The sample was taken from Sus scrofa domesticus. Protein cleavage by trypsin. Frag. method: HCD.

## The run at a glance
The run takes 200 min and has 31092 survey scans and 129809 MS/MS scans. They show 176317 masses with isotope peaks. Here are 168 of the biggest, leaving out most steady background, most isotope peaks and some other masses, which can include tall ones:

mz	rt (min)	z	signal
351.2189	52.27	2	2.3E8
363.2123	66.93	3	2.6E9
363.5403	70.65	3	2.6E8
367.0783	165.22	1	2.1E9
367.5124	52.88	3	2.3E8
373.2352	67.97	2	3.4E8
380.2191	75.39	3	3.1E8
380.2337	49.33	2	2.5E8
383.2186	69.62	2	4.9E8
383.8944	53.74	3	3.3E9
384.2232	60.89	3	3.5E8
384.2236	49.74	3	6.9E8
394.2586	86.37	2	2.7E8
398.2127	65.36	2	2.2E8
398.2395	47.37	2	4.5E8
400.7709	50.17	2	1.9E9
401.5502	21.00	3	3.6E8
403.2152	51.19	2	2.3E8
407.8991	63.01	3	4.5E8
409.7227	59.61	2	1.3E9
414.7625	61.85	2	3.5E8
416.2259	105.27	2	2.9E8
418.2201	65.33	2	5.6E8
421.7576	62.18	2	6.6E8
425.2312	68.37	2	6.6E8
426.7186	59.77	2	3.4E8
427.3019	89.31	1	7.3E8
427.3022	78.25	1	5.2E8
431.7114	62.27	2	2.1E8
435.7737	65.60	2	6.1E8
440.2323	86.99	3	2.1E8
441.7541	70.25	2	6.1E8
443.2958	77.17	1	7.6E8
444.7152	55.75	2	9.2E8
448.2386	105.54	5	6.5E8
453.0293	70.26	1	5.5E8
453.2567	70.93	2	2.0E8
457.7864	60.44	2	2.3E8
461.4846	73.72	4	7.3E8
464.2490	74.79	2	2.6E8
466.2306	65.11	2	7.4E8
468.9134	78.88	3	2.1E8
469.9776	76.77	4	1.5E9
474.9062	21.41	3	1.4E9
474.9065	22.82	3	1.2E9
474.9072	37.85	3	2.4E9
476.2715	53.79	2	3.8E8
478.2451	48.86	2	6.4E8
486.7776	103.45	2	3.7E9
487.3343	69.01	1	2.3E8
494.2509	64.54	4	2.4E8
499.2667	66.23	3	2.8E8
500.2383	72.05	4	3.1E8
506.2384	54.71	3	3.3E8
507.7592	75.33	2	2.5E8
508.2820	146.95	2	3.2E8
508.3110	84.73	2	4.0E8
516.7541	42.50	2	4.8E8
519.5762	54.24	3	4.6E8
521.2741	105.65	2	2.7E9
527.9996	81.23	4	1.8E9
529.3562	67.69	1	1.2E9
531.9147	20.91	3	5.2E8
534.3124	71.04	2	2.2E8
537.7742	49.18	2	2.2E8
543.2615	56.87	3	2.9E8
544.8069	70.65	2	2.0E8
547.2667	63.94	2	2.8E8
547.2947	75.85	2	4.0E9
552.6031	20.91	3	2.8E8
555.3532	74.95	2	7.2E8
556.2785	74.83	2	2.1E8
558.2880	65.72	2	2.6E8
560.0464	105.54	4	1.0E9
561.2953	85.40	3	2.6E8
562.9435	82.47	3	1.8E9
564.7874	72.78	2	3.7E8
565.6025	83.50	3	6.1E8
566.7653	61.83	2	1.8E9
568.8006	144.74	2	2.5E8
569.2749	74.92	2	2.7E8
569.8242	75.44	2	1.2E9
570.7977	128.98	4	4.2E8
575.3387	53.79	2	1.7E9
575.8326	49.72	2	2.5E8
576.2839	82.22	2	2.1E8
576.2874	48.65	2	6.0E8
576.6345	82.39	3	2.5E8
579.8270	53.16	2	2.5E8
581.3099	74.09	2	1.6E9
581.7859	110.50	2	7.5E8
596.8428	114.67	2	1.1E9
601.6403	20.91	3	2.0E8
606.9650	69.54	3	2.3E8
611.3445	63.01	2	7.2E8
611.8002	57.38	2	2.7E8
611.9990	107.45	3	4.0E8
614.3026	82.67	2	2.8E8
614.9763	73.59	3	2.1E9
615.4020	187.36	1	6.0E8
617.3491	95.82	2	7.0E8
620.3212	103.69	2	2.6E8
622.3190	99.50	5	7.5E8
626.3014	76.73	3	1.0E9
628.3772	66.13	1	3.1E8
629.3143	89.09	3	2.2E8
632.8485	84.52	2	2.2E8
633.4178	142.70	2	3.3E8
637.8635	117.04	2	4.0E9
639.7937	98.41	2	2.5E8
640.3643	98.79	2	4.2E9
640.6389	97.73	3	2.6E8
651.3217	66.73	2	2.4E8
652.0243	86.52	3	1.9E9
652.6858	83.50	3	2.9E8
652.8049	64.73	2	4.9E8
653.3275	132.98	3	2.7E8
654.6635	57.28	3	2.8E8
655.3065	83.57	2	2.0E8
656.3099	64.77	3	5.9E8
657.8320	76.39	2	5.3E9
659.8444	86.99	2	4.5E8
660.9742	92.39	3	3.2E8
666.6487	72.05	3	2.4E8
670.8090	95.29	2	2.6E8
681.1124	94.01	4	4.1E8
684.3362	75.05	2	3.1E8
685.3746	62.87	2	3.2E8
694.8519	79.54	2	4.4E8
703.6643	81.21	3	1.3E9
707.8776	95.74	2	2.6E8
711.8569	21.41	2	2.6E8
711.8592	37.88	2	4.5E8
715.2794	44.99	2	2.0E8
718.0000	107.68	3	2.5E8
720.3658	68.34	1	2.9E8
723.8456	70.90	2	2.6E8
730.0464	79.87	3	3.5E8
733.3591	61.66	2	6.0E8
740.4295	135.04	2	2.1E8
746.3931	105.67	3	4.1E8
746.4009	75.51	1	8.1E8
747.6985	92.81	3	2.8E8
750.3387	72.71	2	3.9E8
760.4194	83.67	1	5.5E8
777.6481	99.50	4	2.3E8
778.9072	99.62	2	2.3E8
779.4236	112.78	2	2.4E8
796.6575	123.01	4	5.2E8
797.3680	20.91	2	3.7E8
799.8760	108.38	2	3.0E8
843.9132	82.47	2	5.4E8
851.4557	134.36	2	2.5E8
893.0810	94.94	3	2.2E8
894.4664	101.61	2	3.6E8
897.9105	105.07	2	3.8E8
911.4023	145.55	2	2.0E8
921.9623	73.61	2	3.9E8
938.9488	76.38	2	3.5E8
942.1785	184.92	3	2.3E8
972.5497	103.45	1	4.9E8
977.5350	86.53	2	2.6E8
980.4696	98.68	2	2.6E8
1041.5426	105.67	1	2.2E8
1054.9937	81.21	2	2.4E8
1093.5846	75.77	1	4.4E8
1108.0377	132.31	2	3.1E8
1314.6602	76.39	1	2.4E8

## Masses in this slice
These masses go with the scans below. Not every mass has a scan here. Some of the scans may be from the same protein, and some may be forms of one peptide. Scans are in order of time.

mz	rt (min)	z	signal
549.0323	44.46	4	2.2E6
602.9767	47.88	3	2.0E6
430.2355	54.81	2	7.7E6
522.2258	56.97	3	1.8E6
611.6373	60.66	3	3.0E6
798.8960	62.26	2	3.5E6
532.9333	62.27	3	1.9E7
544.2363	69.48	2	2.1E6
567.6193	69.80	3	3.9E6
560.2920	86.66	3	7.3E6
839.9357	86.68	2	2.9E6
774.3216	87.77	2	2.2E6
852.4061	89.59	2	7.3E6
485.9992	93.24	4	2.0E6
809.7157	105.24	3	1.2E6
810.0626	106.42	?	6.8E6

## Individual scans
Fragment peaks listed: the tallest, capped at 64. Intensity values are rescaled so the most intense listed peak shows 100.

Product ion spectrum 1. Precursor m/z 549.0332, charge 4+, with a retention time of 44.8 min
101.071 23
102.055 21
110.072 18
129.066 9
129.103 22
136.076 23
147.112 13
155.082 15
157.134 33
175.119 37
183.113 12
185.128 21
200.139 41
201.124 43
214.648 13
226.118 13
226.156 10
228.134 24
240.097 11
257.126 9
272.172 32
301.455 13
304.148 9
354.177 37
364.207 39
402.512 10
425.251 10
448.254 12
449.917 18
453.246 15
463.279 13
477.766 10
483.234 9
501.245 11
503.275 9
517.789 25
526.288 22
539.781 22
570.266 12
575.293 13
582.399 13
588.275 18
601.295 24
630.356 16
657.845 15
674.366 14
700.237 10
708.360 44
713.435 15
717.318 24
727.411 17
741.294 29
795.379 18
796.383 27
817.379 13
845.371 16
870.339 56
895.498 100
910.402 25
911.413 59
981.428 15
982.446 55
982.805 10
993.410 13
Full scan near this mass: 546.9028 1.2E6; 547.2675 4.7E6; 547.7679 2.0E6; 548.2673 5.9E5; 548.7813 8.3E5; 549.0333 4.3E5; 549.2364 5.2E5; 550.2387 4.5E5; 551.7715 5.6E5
Rank 1: GRGETSEQPGAQVPAPPKTER at M+1
Assignment confidence: 90%
Peak labels: 101.071 -> imm(Q), 102.055 -> imm(E), 175.119 -> y(1), 226.118 -> int. PGA, 257.126 -> int. GAQ, 354.177 -> int. QPGA, 364.207 -> y(6)^2, 448.254 -> y(8)^2, 449.917 -> y(13)^3, 453.246 -> int. PGAQV, 483.234 -> b(5)-18, 501.245 -> b(5), 570.266 -> b(6)-18, 588.275 -> b(6), 630.356 -> y(5), 674.366 -> y(13)^2, 717.318 -> b(7), 727.411 -> y(6), 817.379 -> a(8), 845.371 -> b(8), 895.498 -> y(8), 981.428 -> b(10)-18

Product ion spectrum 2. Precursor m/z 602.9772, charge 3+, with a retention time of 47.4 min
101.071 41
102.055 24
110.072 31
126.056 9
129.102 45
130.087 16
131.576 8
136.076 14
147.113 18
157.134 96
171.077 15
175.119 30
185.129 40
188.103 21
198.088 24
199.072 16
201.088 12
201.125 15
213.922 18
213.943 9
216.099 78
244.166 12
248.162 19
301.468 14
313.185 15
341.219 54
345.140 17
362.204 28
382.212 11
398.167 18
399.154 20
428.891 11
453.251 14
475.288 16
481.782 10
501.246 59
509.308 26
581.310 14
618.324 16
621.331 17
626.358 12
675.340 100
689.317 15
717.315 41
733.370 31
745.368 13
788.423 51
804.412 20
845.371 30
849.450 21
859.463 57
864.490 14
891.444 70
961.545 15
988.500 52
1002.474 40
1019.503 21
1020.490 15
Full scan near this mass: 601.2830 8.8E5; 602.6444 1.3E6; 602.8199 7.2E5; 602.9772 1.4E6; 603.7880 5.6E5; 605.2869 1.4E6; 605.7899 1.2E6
Rank 1: GRGETSEQPGAQVPAPPK at M+1
Assignment confidence: 90%
Peak labels: 101.071 -> imm(Q), 102.055 -> imm(E), 129.102 -> y(1)-18, 130.087 -> y(1)-17, 147.113 -> y(1), 244.166 -> y(2), 341.219 -> y(3), 501.246 -> b(5), 509.308 -> y(5), 689.317 -> b(14)-17^2, 717.315 -> b(7), 845.371 -> b(8), 864.490 -> y(9), 961.545 -> y(10)

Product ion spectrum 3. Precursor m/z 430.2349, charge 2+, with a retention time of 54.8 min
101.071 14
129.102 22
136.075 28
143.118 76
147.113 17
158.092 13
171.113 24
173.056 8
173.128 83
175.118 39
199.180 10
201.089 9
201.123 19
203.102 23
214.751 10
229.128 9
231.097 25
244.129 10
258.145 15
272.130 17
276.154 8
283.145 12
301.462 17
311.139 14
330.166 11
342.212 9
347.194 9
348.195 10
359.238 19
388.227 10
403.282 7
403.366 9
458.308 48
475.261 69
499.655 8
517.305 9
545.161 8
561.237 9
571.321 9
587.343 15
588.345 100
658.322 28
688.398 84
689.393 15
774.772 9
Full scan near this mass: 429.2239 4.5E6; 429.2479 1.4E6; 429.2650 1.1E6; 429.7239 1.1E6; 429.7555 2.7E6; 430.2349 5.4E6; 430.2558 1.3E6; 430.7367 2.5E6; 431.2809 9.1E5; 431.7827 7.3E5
Rank 1: DGVISVNR
Assignment confidence: 95%
Peak labels: 158.092 -> y(1)-17, 173.056 -> b(2), 175.118 -> y(1), 229.128 -> y(4)-18^2, 244.129 -> a(3), 388.227 -> y(3), 475.261 -> y(4), 571.321 -> y(5)-17, 588.345 -> y(5)

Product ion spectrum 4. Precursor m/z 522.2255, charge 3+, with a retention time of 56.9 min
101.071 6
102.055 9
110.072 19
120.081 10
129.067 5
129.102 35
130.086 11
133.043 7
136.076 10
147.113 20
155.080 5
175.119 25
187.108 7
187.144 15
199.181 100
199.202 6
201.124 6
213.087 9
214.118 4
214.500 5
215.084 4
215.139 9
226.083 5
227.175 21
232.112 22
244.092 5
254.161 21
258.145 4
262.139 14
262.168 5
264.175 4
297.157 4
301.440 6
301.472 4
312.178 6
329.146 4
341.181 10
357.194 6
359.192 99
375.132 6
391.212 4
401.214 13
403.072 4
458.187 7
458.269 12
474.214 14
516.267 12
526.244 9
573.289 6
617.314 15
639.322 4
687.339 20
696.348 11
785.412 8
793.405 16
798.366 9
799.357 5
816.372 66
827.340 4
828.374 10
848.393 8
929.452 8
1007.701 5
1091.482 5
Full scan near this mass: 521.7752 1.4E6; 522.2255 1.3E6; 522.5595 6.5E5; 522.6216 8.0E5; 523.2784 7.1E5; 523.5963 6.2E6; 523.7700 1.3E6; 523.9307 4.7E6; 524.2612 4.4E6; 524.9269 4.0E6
Rank 1: C[+57.0215]VDVNEC[+57.0215]ATGFHR
Assignment confidence: 99%
Peak labels: 102.055 -> imm(E), 110.072 -> imm(H), 120.081 -> imm(F), 133.043 -> a(1), 175.119 -> y(1), 232.112 -> a(2), 312.178 -> y(2), 375.132 -> b(3), 516.267 -> y(4), 617.314 -> y(5), 848.393 -> y(7), 1091.482 -> y(9)

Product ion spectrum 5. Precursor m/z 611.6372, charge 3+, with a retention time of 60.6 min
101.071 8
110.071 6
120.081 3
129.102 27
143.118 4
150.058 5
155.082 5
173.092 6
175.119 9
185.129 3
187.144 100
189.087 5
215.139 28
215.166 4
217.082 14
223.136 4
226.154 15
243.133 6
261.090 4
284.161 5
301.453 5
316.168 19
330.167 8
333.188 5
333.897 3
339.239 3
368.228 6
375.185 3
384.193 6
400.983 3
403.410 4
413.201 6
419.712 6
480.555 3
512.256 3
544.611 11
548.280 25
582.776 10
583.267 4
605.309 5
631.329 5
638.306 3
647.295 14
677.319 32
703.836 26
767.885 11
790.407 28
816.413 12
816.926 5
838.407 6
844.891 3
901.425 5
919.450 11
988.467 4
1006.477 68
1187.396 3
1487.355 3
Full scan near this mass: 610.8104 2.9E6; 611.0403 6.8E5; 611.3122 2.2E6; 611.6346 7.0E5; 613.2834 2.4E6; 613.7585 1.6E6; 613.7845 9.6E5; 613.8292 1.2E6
Rank 1: EAPKIEMSSLDGENRR at M+1
Assignment confidence: 99%
Peak labels: 173.092 -> a(2), 175.119 -> y(1), 223.136 -> y(3)^2, 316.168 -> y(5)^2, 544.611 -> y(14)^3, 582.776 -> y(10)^2, 631.329 -> y(5), 647.295 -> y(11)^2, 703.836 -> y(12)^2, 767.885 -> y(13)^2, 816.413 -> y(14)^2

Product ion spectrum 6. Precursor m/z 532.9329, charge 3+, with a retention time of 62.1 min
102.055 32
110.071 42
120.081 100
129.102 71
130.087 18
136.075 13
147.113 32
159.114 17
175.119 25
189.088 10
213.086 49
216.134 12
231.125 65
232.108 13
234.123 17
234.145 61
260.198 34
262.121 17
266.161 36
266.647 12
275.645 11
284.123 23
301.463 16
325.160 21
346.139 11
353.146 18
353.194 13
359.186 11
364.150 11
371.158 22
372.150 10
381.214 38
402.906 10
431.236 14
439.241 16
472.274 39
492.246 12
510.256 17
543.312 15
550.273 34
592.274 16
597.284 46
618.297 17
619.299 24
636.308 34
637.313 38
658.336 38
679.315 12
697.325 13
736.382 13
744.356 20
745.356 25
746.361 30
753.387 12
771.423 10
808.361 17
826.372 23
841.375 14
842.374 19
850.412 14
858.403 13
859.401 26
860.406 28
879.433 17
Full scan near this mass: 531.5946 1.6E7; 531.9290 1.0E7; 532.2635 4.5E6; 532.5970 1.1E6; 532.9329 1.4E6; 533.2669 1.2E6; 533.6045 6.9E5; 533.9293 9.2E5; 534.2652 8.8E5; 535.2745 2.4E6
Rank 1: EGRPQEEIDAPDLK
Assignment confidence: 99%
Peak labels: 102.055 -> a(1), 129.102 -> y(1)-18, 130.087 -> y(1)-17, 147.113 -> y(1), 260.198 -> y(2), 284.123 -> int. DAP, 325.160 -> b(3)-18, 439.241 -> int. GRPQ, 472.274 -> y(4), 543.312 -> y(5), 550.273 -> b(5)-18, 597.284 -> int. PQEEI, 619.299 -> y(11)-17^2, 658.336 -> y(6), 679.315 -> b(6)-18, 697.325 -> b(6), 771.423 -> y(7), 808.361 -> b(7)-18, 826.372 -> b(7)

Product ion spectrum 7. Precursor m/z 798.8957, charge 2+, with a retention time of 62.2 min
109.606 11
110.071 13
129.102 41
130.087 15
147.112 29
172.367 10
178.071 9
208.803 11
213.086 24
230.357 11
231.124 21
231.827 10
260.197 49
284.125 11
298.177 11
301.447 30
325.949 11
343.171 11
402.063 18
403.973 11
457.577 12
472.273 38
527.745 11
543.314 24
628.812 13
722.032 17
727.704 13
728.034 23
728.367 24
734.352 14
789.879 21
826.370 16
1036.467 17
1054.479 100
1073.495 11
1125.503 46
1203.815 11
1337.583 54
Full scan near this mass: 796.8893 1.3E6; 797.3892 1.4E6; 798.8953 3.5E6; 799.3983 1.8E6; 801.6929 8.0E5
The same neutral mass as scan 6, at another charge and at about the same time. Shared peaks include that scan's b(7), y(1), y(2), y(4) and y(5).
Rank 1: EGRPQEEIDAPDLK
Assignment confidence: 90%
Peak labels: 129.102 -> y(1)-18, 130.087 -> y(1)-17, 147.112 -> y(1), 213.086 -> int. PD, 260.197 -> y(2), 284.125 -> int. DAP, 343.171 -> b(3), 472.273 -> y(4), 527.745 -> b(9)^2, 543.314 -> y(5), 789.879 -> prec-18^2, 826.370 -> b(7), 1036.467 -> b(9)-18, 1054.479 -> b(9), 1125.503 -> b(10), 1337.583 -> b(12)

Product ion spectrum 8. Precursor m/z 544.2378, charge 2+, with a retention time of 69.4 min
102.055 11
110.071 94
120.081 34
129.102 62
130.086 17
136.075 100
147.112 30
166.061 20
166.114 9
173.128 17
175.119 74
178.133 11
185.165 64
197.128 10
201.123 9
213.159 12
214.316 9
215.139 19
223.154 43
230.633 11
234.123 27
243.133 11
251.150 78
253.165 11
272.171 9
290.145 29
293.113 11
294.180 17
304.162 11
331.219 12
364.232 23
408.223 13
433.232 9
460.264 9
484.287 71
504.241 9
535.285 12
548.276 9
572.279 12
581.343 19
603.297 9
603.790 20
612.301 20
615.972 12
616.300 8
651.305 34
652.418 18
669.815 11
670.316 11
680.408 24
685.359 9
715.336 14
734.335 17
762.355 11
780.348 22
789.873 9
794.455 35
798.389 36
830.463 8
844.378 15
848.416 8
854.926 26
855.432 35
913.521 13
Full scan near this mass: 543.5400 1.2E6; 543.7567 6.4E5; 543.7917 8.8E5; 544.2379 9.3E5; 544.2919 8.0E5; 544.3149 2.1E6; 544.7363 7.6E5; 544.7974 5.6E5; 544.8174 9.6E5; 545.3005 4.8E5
Rank 1: SGYEFVDDR
Assignment confidence: 99%
Peak labels: 102.055 -> imm(E), 120.081 -> imm(F), 136.075 -> imm(Y), 175.119 -> y(1), 290.145 -> y(2), 504.241 -> y(4), 651.305 -> y(5), 780.348 -> y(6)

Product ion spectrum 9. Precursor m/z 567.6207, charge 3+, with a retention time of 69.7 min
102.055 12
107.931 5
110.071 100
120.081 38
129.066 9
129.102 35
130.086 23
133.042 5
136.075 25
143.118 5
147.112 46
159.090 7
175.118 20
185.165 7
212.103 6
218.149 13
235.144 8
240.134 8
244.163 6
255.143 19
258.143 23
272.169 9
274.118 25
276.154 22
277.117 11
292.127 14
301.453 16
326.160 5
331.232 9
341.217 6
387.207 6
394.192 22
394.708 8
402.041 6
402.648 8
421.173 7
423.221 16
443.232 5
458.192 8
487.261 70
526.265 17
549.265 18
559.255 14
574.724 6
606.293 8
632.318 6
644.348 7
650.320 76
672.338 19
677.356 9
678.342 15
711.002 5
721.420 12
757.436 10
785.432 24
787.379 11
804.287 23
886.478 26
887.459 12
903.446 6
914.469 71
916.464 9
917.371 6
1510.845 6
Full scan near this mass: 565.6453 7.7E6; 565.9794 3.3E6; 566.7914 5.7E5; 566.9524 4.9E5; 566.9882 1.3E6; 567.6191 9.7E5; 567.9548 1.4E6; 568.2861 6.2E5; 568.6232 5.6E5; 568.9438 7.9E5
Rank 1: WRESLLEHYGGTPR
Assignment confidence: 99%
Peak labels: 102.055 -> imm(E), 110.071 -> imm(H), 136.075 -> imm(Y), 159.090 -> imm(W), 175.118 -> y(1), 255.143 -> y(2)-17, 272.169 -> y(2), 326.160 -> b(2)-17, 394.192 -> y(7)^2, 487.261 -> y(5), 526.265 -> b(8)^2, 559.255 -> b(4), 632.318 -> y(6)-18, 644.348 -> a(5), 650.320 -> y(6), 672.338 -> b(5), 785.432 -> b(6), 787.379 -> y(7), 914.469 -> b(7)

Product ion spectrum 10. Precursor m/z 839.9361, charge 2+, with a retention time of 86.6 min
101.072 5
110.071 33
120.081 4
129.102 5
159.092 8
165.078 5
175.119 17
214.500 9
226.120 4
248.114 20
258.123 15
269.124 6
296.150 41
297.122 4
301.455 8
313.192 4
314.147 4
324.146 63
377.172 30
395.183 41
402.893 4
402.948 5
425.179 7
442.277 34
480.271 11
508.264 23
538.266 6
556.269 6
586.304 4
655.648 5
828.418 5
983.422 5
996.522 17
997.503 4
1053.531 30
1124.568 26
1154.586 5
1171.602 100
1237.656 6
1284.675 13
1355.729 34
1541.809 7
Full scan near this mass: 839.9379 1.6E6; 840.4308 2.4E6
Rank 1: HWAIPTTQQLNVDR
Assignment confidence: 90%
Peak labels: 101.072 -> imm(Q), 110.071 -> imm(H), 159.092 -> imm(W), 175.119 -> y(1), 258.123 -> int. WA, 296.150 -> a(2), 324.146 -> b(2), 377.172 -> b(3)-18, 395.183 -> b(3), 480.271 -> a(4), 508.264 -> b(4), 586.304 -> y(10)^2, 1154.586 -> y(10)-17, 1171.602 -> y(10), 1355.729 -> y(12), 1541.809 -> y(13)
Likely also present: EGGAQLAGPAAEADPLGR (2+), giving 442.277 -> y(4), 556.269 -> b(6), 828.418 -> y(8), 1053.531 -> y(11), 1124.568 -> y(12), 1237.656 -> y(13)

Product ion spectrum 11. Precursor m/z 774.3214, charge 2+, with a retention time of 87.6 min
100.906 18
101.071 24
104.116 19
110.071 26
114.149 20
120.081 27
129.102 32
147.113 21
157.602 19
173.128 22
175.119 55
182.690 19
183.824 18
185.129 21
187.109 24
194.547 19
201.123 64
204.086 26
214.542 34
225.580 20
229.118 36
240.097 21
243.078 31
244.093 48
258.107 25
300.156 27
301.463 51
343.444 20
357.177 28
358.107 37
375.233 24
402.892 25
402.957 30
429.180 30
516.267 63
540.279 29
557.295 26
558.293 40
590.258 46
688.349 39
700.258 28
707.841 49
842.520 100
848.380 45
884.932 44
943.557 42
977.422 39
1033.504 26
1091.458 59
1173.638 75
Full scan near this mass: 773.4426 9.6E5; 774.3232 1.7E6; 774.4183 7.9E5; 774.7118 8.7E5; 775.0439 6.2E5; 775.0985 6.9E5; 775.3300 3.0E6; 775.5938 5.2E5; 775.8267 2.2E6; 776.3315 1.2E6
Relative to scan 4, the neutral mass is about 17.03 Da lighter. The peaks in common include scan 4's y(1), y(4), y(7) and y(9). Shifted by that mass: scan 4's b(3) to 358.107.
Rank 1: C[+39.9949]VDVNEC[+57.0215]ATGFHR
Assignment confidence: 75%
Alternatives: something else (25%)
Peak labels: 110.071 -> imm(H), 120.081 -> imm(F), 175.119 -> y(1), 243.078 -> b(2), 358.107 -> b(3), 516.267 -> y(4), 688.349 -> y(6), 700.258 -> b(6), 848.380 -> y(7), 977.422 -> y(8), 1091.458 -> y(9)

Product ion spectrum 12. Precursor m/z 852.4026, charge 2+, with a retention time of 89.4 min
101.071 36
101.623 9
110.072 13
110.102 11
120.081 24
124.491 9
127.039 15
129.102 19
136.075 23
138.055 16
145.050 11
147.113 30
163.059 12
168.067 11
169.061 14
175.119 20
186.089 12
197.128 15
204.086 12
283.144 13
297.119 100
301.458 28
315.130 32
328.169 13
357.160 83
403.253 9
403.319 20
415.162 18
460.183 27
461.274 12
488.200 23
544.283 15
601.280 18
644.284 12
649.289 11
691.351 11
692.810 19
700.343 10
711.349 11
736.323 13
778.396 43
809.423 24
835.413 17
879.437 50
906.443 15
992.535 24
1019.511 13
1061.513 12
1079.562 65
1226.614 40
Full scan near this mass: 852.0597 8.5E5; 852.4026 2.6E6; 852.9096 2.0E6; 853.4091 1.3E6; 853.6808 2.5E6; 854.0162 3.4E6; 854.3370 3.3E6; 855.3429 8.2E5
Rank 1: EGQYFSLTSTEQSVK
Assignment confidence: 90%
Peak labels: 101.071 -> imm(Q), 120.081 -> imm(F), 129.102 -> y(1)-18, 136.075 -> imm(Y), 147.113 -> y(1), 169.061 -> b(2)-18, 186.089 -> int. GQ, 297.119 -> b(3)-18, 315.130 -> b(3), 460.183 -> b(4)-18, 461.274 -> y(4), 691.351 -> y(6), 778.396 -> y(7), 879.437 -> y(8), 992.535 -> y(9), 1079.562 -> y(10), 1226.614 -> y(11)

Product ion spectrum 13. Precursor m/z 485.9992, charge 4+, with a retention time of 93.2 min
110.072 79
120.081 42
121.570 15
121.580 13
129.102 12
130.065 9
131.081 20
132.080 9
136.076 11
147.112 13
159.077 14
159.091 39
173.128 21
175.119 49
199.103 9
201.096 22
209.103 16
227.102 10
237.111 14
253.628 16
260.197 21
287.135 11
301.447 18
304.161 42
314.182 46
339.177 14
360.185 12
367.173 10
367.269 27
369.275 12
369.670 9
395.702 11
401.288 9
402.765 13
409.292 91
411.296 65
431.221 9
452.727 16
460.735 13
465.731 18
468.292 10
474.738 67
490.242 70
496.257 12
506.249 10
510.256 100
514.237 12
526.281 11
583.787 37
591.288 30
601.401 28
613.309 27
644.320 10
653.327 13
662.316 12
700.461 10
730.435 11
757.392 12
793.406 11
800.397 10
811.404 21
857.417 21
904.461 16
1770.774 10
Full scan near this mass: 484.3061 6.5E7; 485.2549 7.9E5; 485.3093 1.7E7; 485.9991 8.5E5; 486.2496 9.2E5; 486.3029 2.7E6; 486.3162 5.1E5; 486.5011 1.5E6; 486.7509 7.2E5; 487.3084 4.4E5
Rank 1: SAAHFVPTHAFLATWER
Assignment confidence: 99%
Peak labels: 110.072 -> imm(H), 120.081 -> imm(F), 131.081 -> a(2), 159.077 -> b(2), 159.091 -> imm(W), 175.119 -> y(1), 209.103 -> int. AH, 237.111 -> y(3)-17^2, 287.135 -> y(2)-17, 304.161 -> y(2), 339.177 -> a(4), 367.173 -> b(4), 465.731 -> b(9)-18^2, 474.738 -> b(9)^2, 490.242 -> y(3), 510.256 -> b(10)^2, 514.237 -> b(5), 583.787 -> b(11)^2, 591.288 -> y(4), 613.309 -> b(6), 644.320 -> y(5)-18, 662.316 -> y(5), 757.392 -> y(6)-18, 793.406 -> b(8)-18, 811.404 -> b(8), 904.461 -> y(7)-18

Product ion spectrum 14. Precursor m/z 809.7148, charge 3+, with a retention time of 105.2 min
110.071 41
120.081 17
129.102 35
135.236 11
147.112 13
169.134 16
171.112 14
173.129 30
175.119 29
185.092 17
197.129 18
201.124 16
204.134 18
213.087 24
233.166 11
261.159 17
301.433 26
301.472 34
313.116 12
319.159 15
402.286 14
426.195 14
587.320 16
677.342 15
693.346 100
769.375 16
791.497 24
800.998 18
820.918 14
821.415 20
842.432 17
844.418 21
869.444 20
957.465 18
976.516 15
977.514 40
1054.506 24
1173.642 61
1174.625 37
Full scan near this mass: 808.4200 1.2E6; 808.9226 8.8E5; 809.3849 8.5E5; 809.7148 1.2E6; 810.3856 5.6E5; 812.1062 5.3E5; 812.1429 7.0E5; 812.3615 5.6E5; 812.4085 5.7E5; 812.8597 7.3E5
Rank 1: DSPDPSWAALPPHPDEGALPAER at M+2
Assignment confidence: 90%
Peak labels: 110.071 -> imm(H), 175.119 -> y(1), 693.346 -> y(13)^2, 820.918 -> y(16)^2, 821.415 -> y(16)^2 iso1, 842.432 -> y(8), 957.465 -> y(9), 1054.506 -> y(10)

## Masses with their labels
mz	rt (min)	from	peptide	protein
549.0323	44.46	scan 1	GRGETSEQPGAQVPAPPKTER at M+1	NID2
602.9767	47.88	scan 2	GRGETSEQPGAQVPAPPK at M+1	NID2
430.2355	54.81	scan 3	DGVISVNR	NID2
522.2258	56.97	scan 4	C[+57.0215]VDVNEC[+57.0215]ATGFHR	NID2
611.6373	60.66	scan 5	EAPKIEMSSLDGENRR at M+1	NID2
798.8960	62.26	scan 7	EGRPQEEIDAPDLK	NID2
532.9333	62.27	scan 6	EGRPQEEIDAPDLK	NID2
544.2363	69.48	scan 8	SGYEFVDDR	NID2
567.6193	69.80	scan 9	WRESLLEHYGGTPR	NID2
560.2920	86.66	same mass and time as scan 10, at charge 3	HWAIPTTQQLNVDR	NID2
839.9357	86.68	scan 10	HWAIPTTQQLNVDR	NID2
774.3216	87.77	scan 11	C[+39.9949]VDVNEC[+57.0215]ATGFHR (uncertain)	NID2, if the peptide is right
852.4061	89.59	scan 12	EGQYFSLTSTEQSVK	a variant or close relative of NID2
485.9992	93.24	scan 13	SAAHFVPTHAFLATWER	NID2
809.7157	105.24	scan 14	DSPDPSWAALPPHPDEGALPAER at M+2	NID2
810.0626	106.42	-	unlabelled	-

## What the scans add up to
- Scans 1, 2, 3, 4, 5, 6, 7, 8, 9, 10, 12, 13 and 14: 12 peptides of Nidogen-2 (NID2, A0A8D1KR58) or of its close relatives. Scan 11 may belong here too.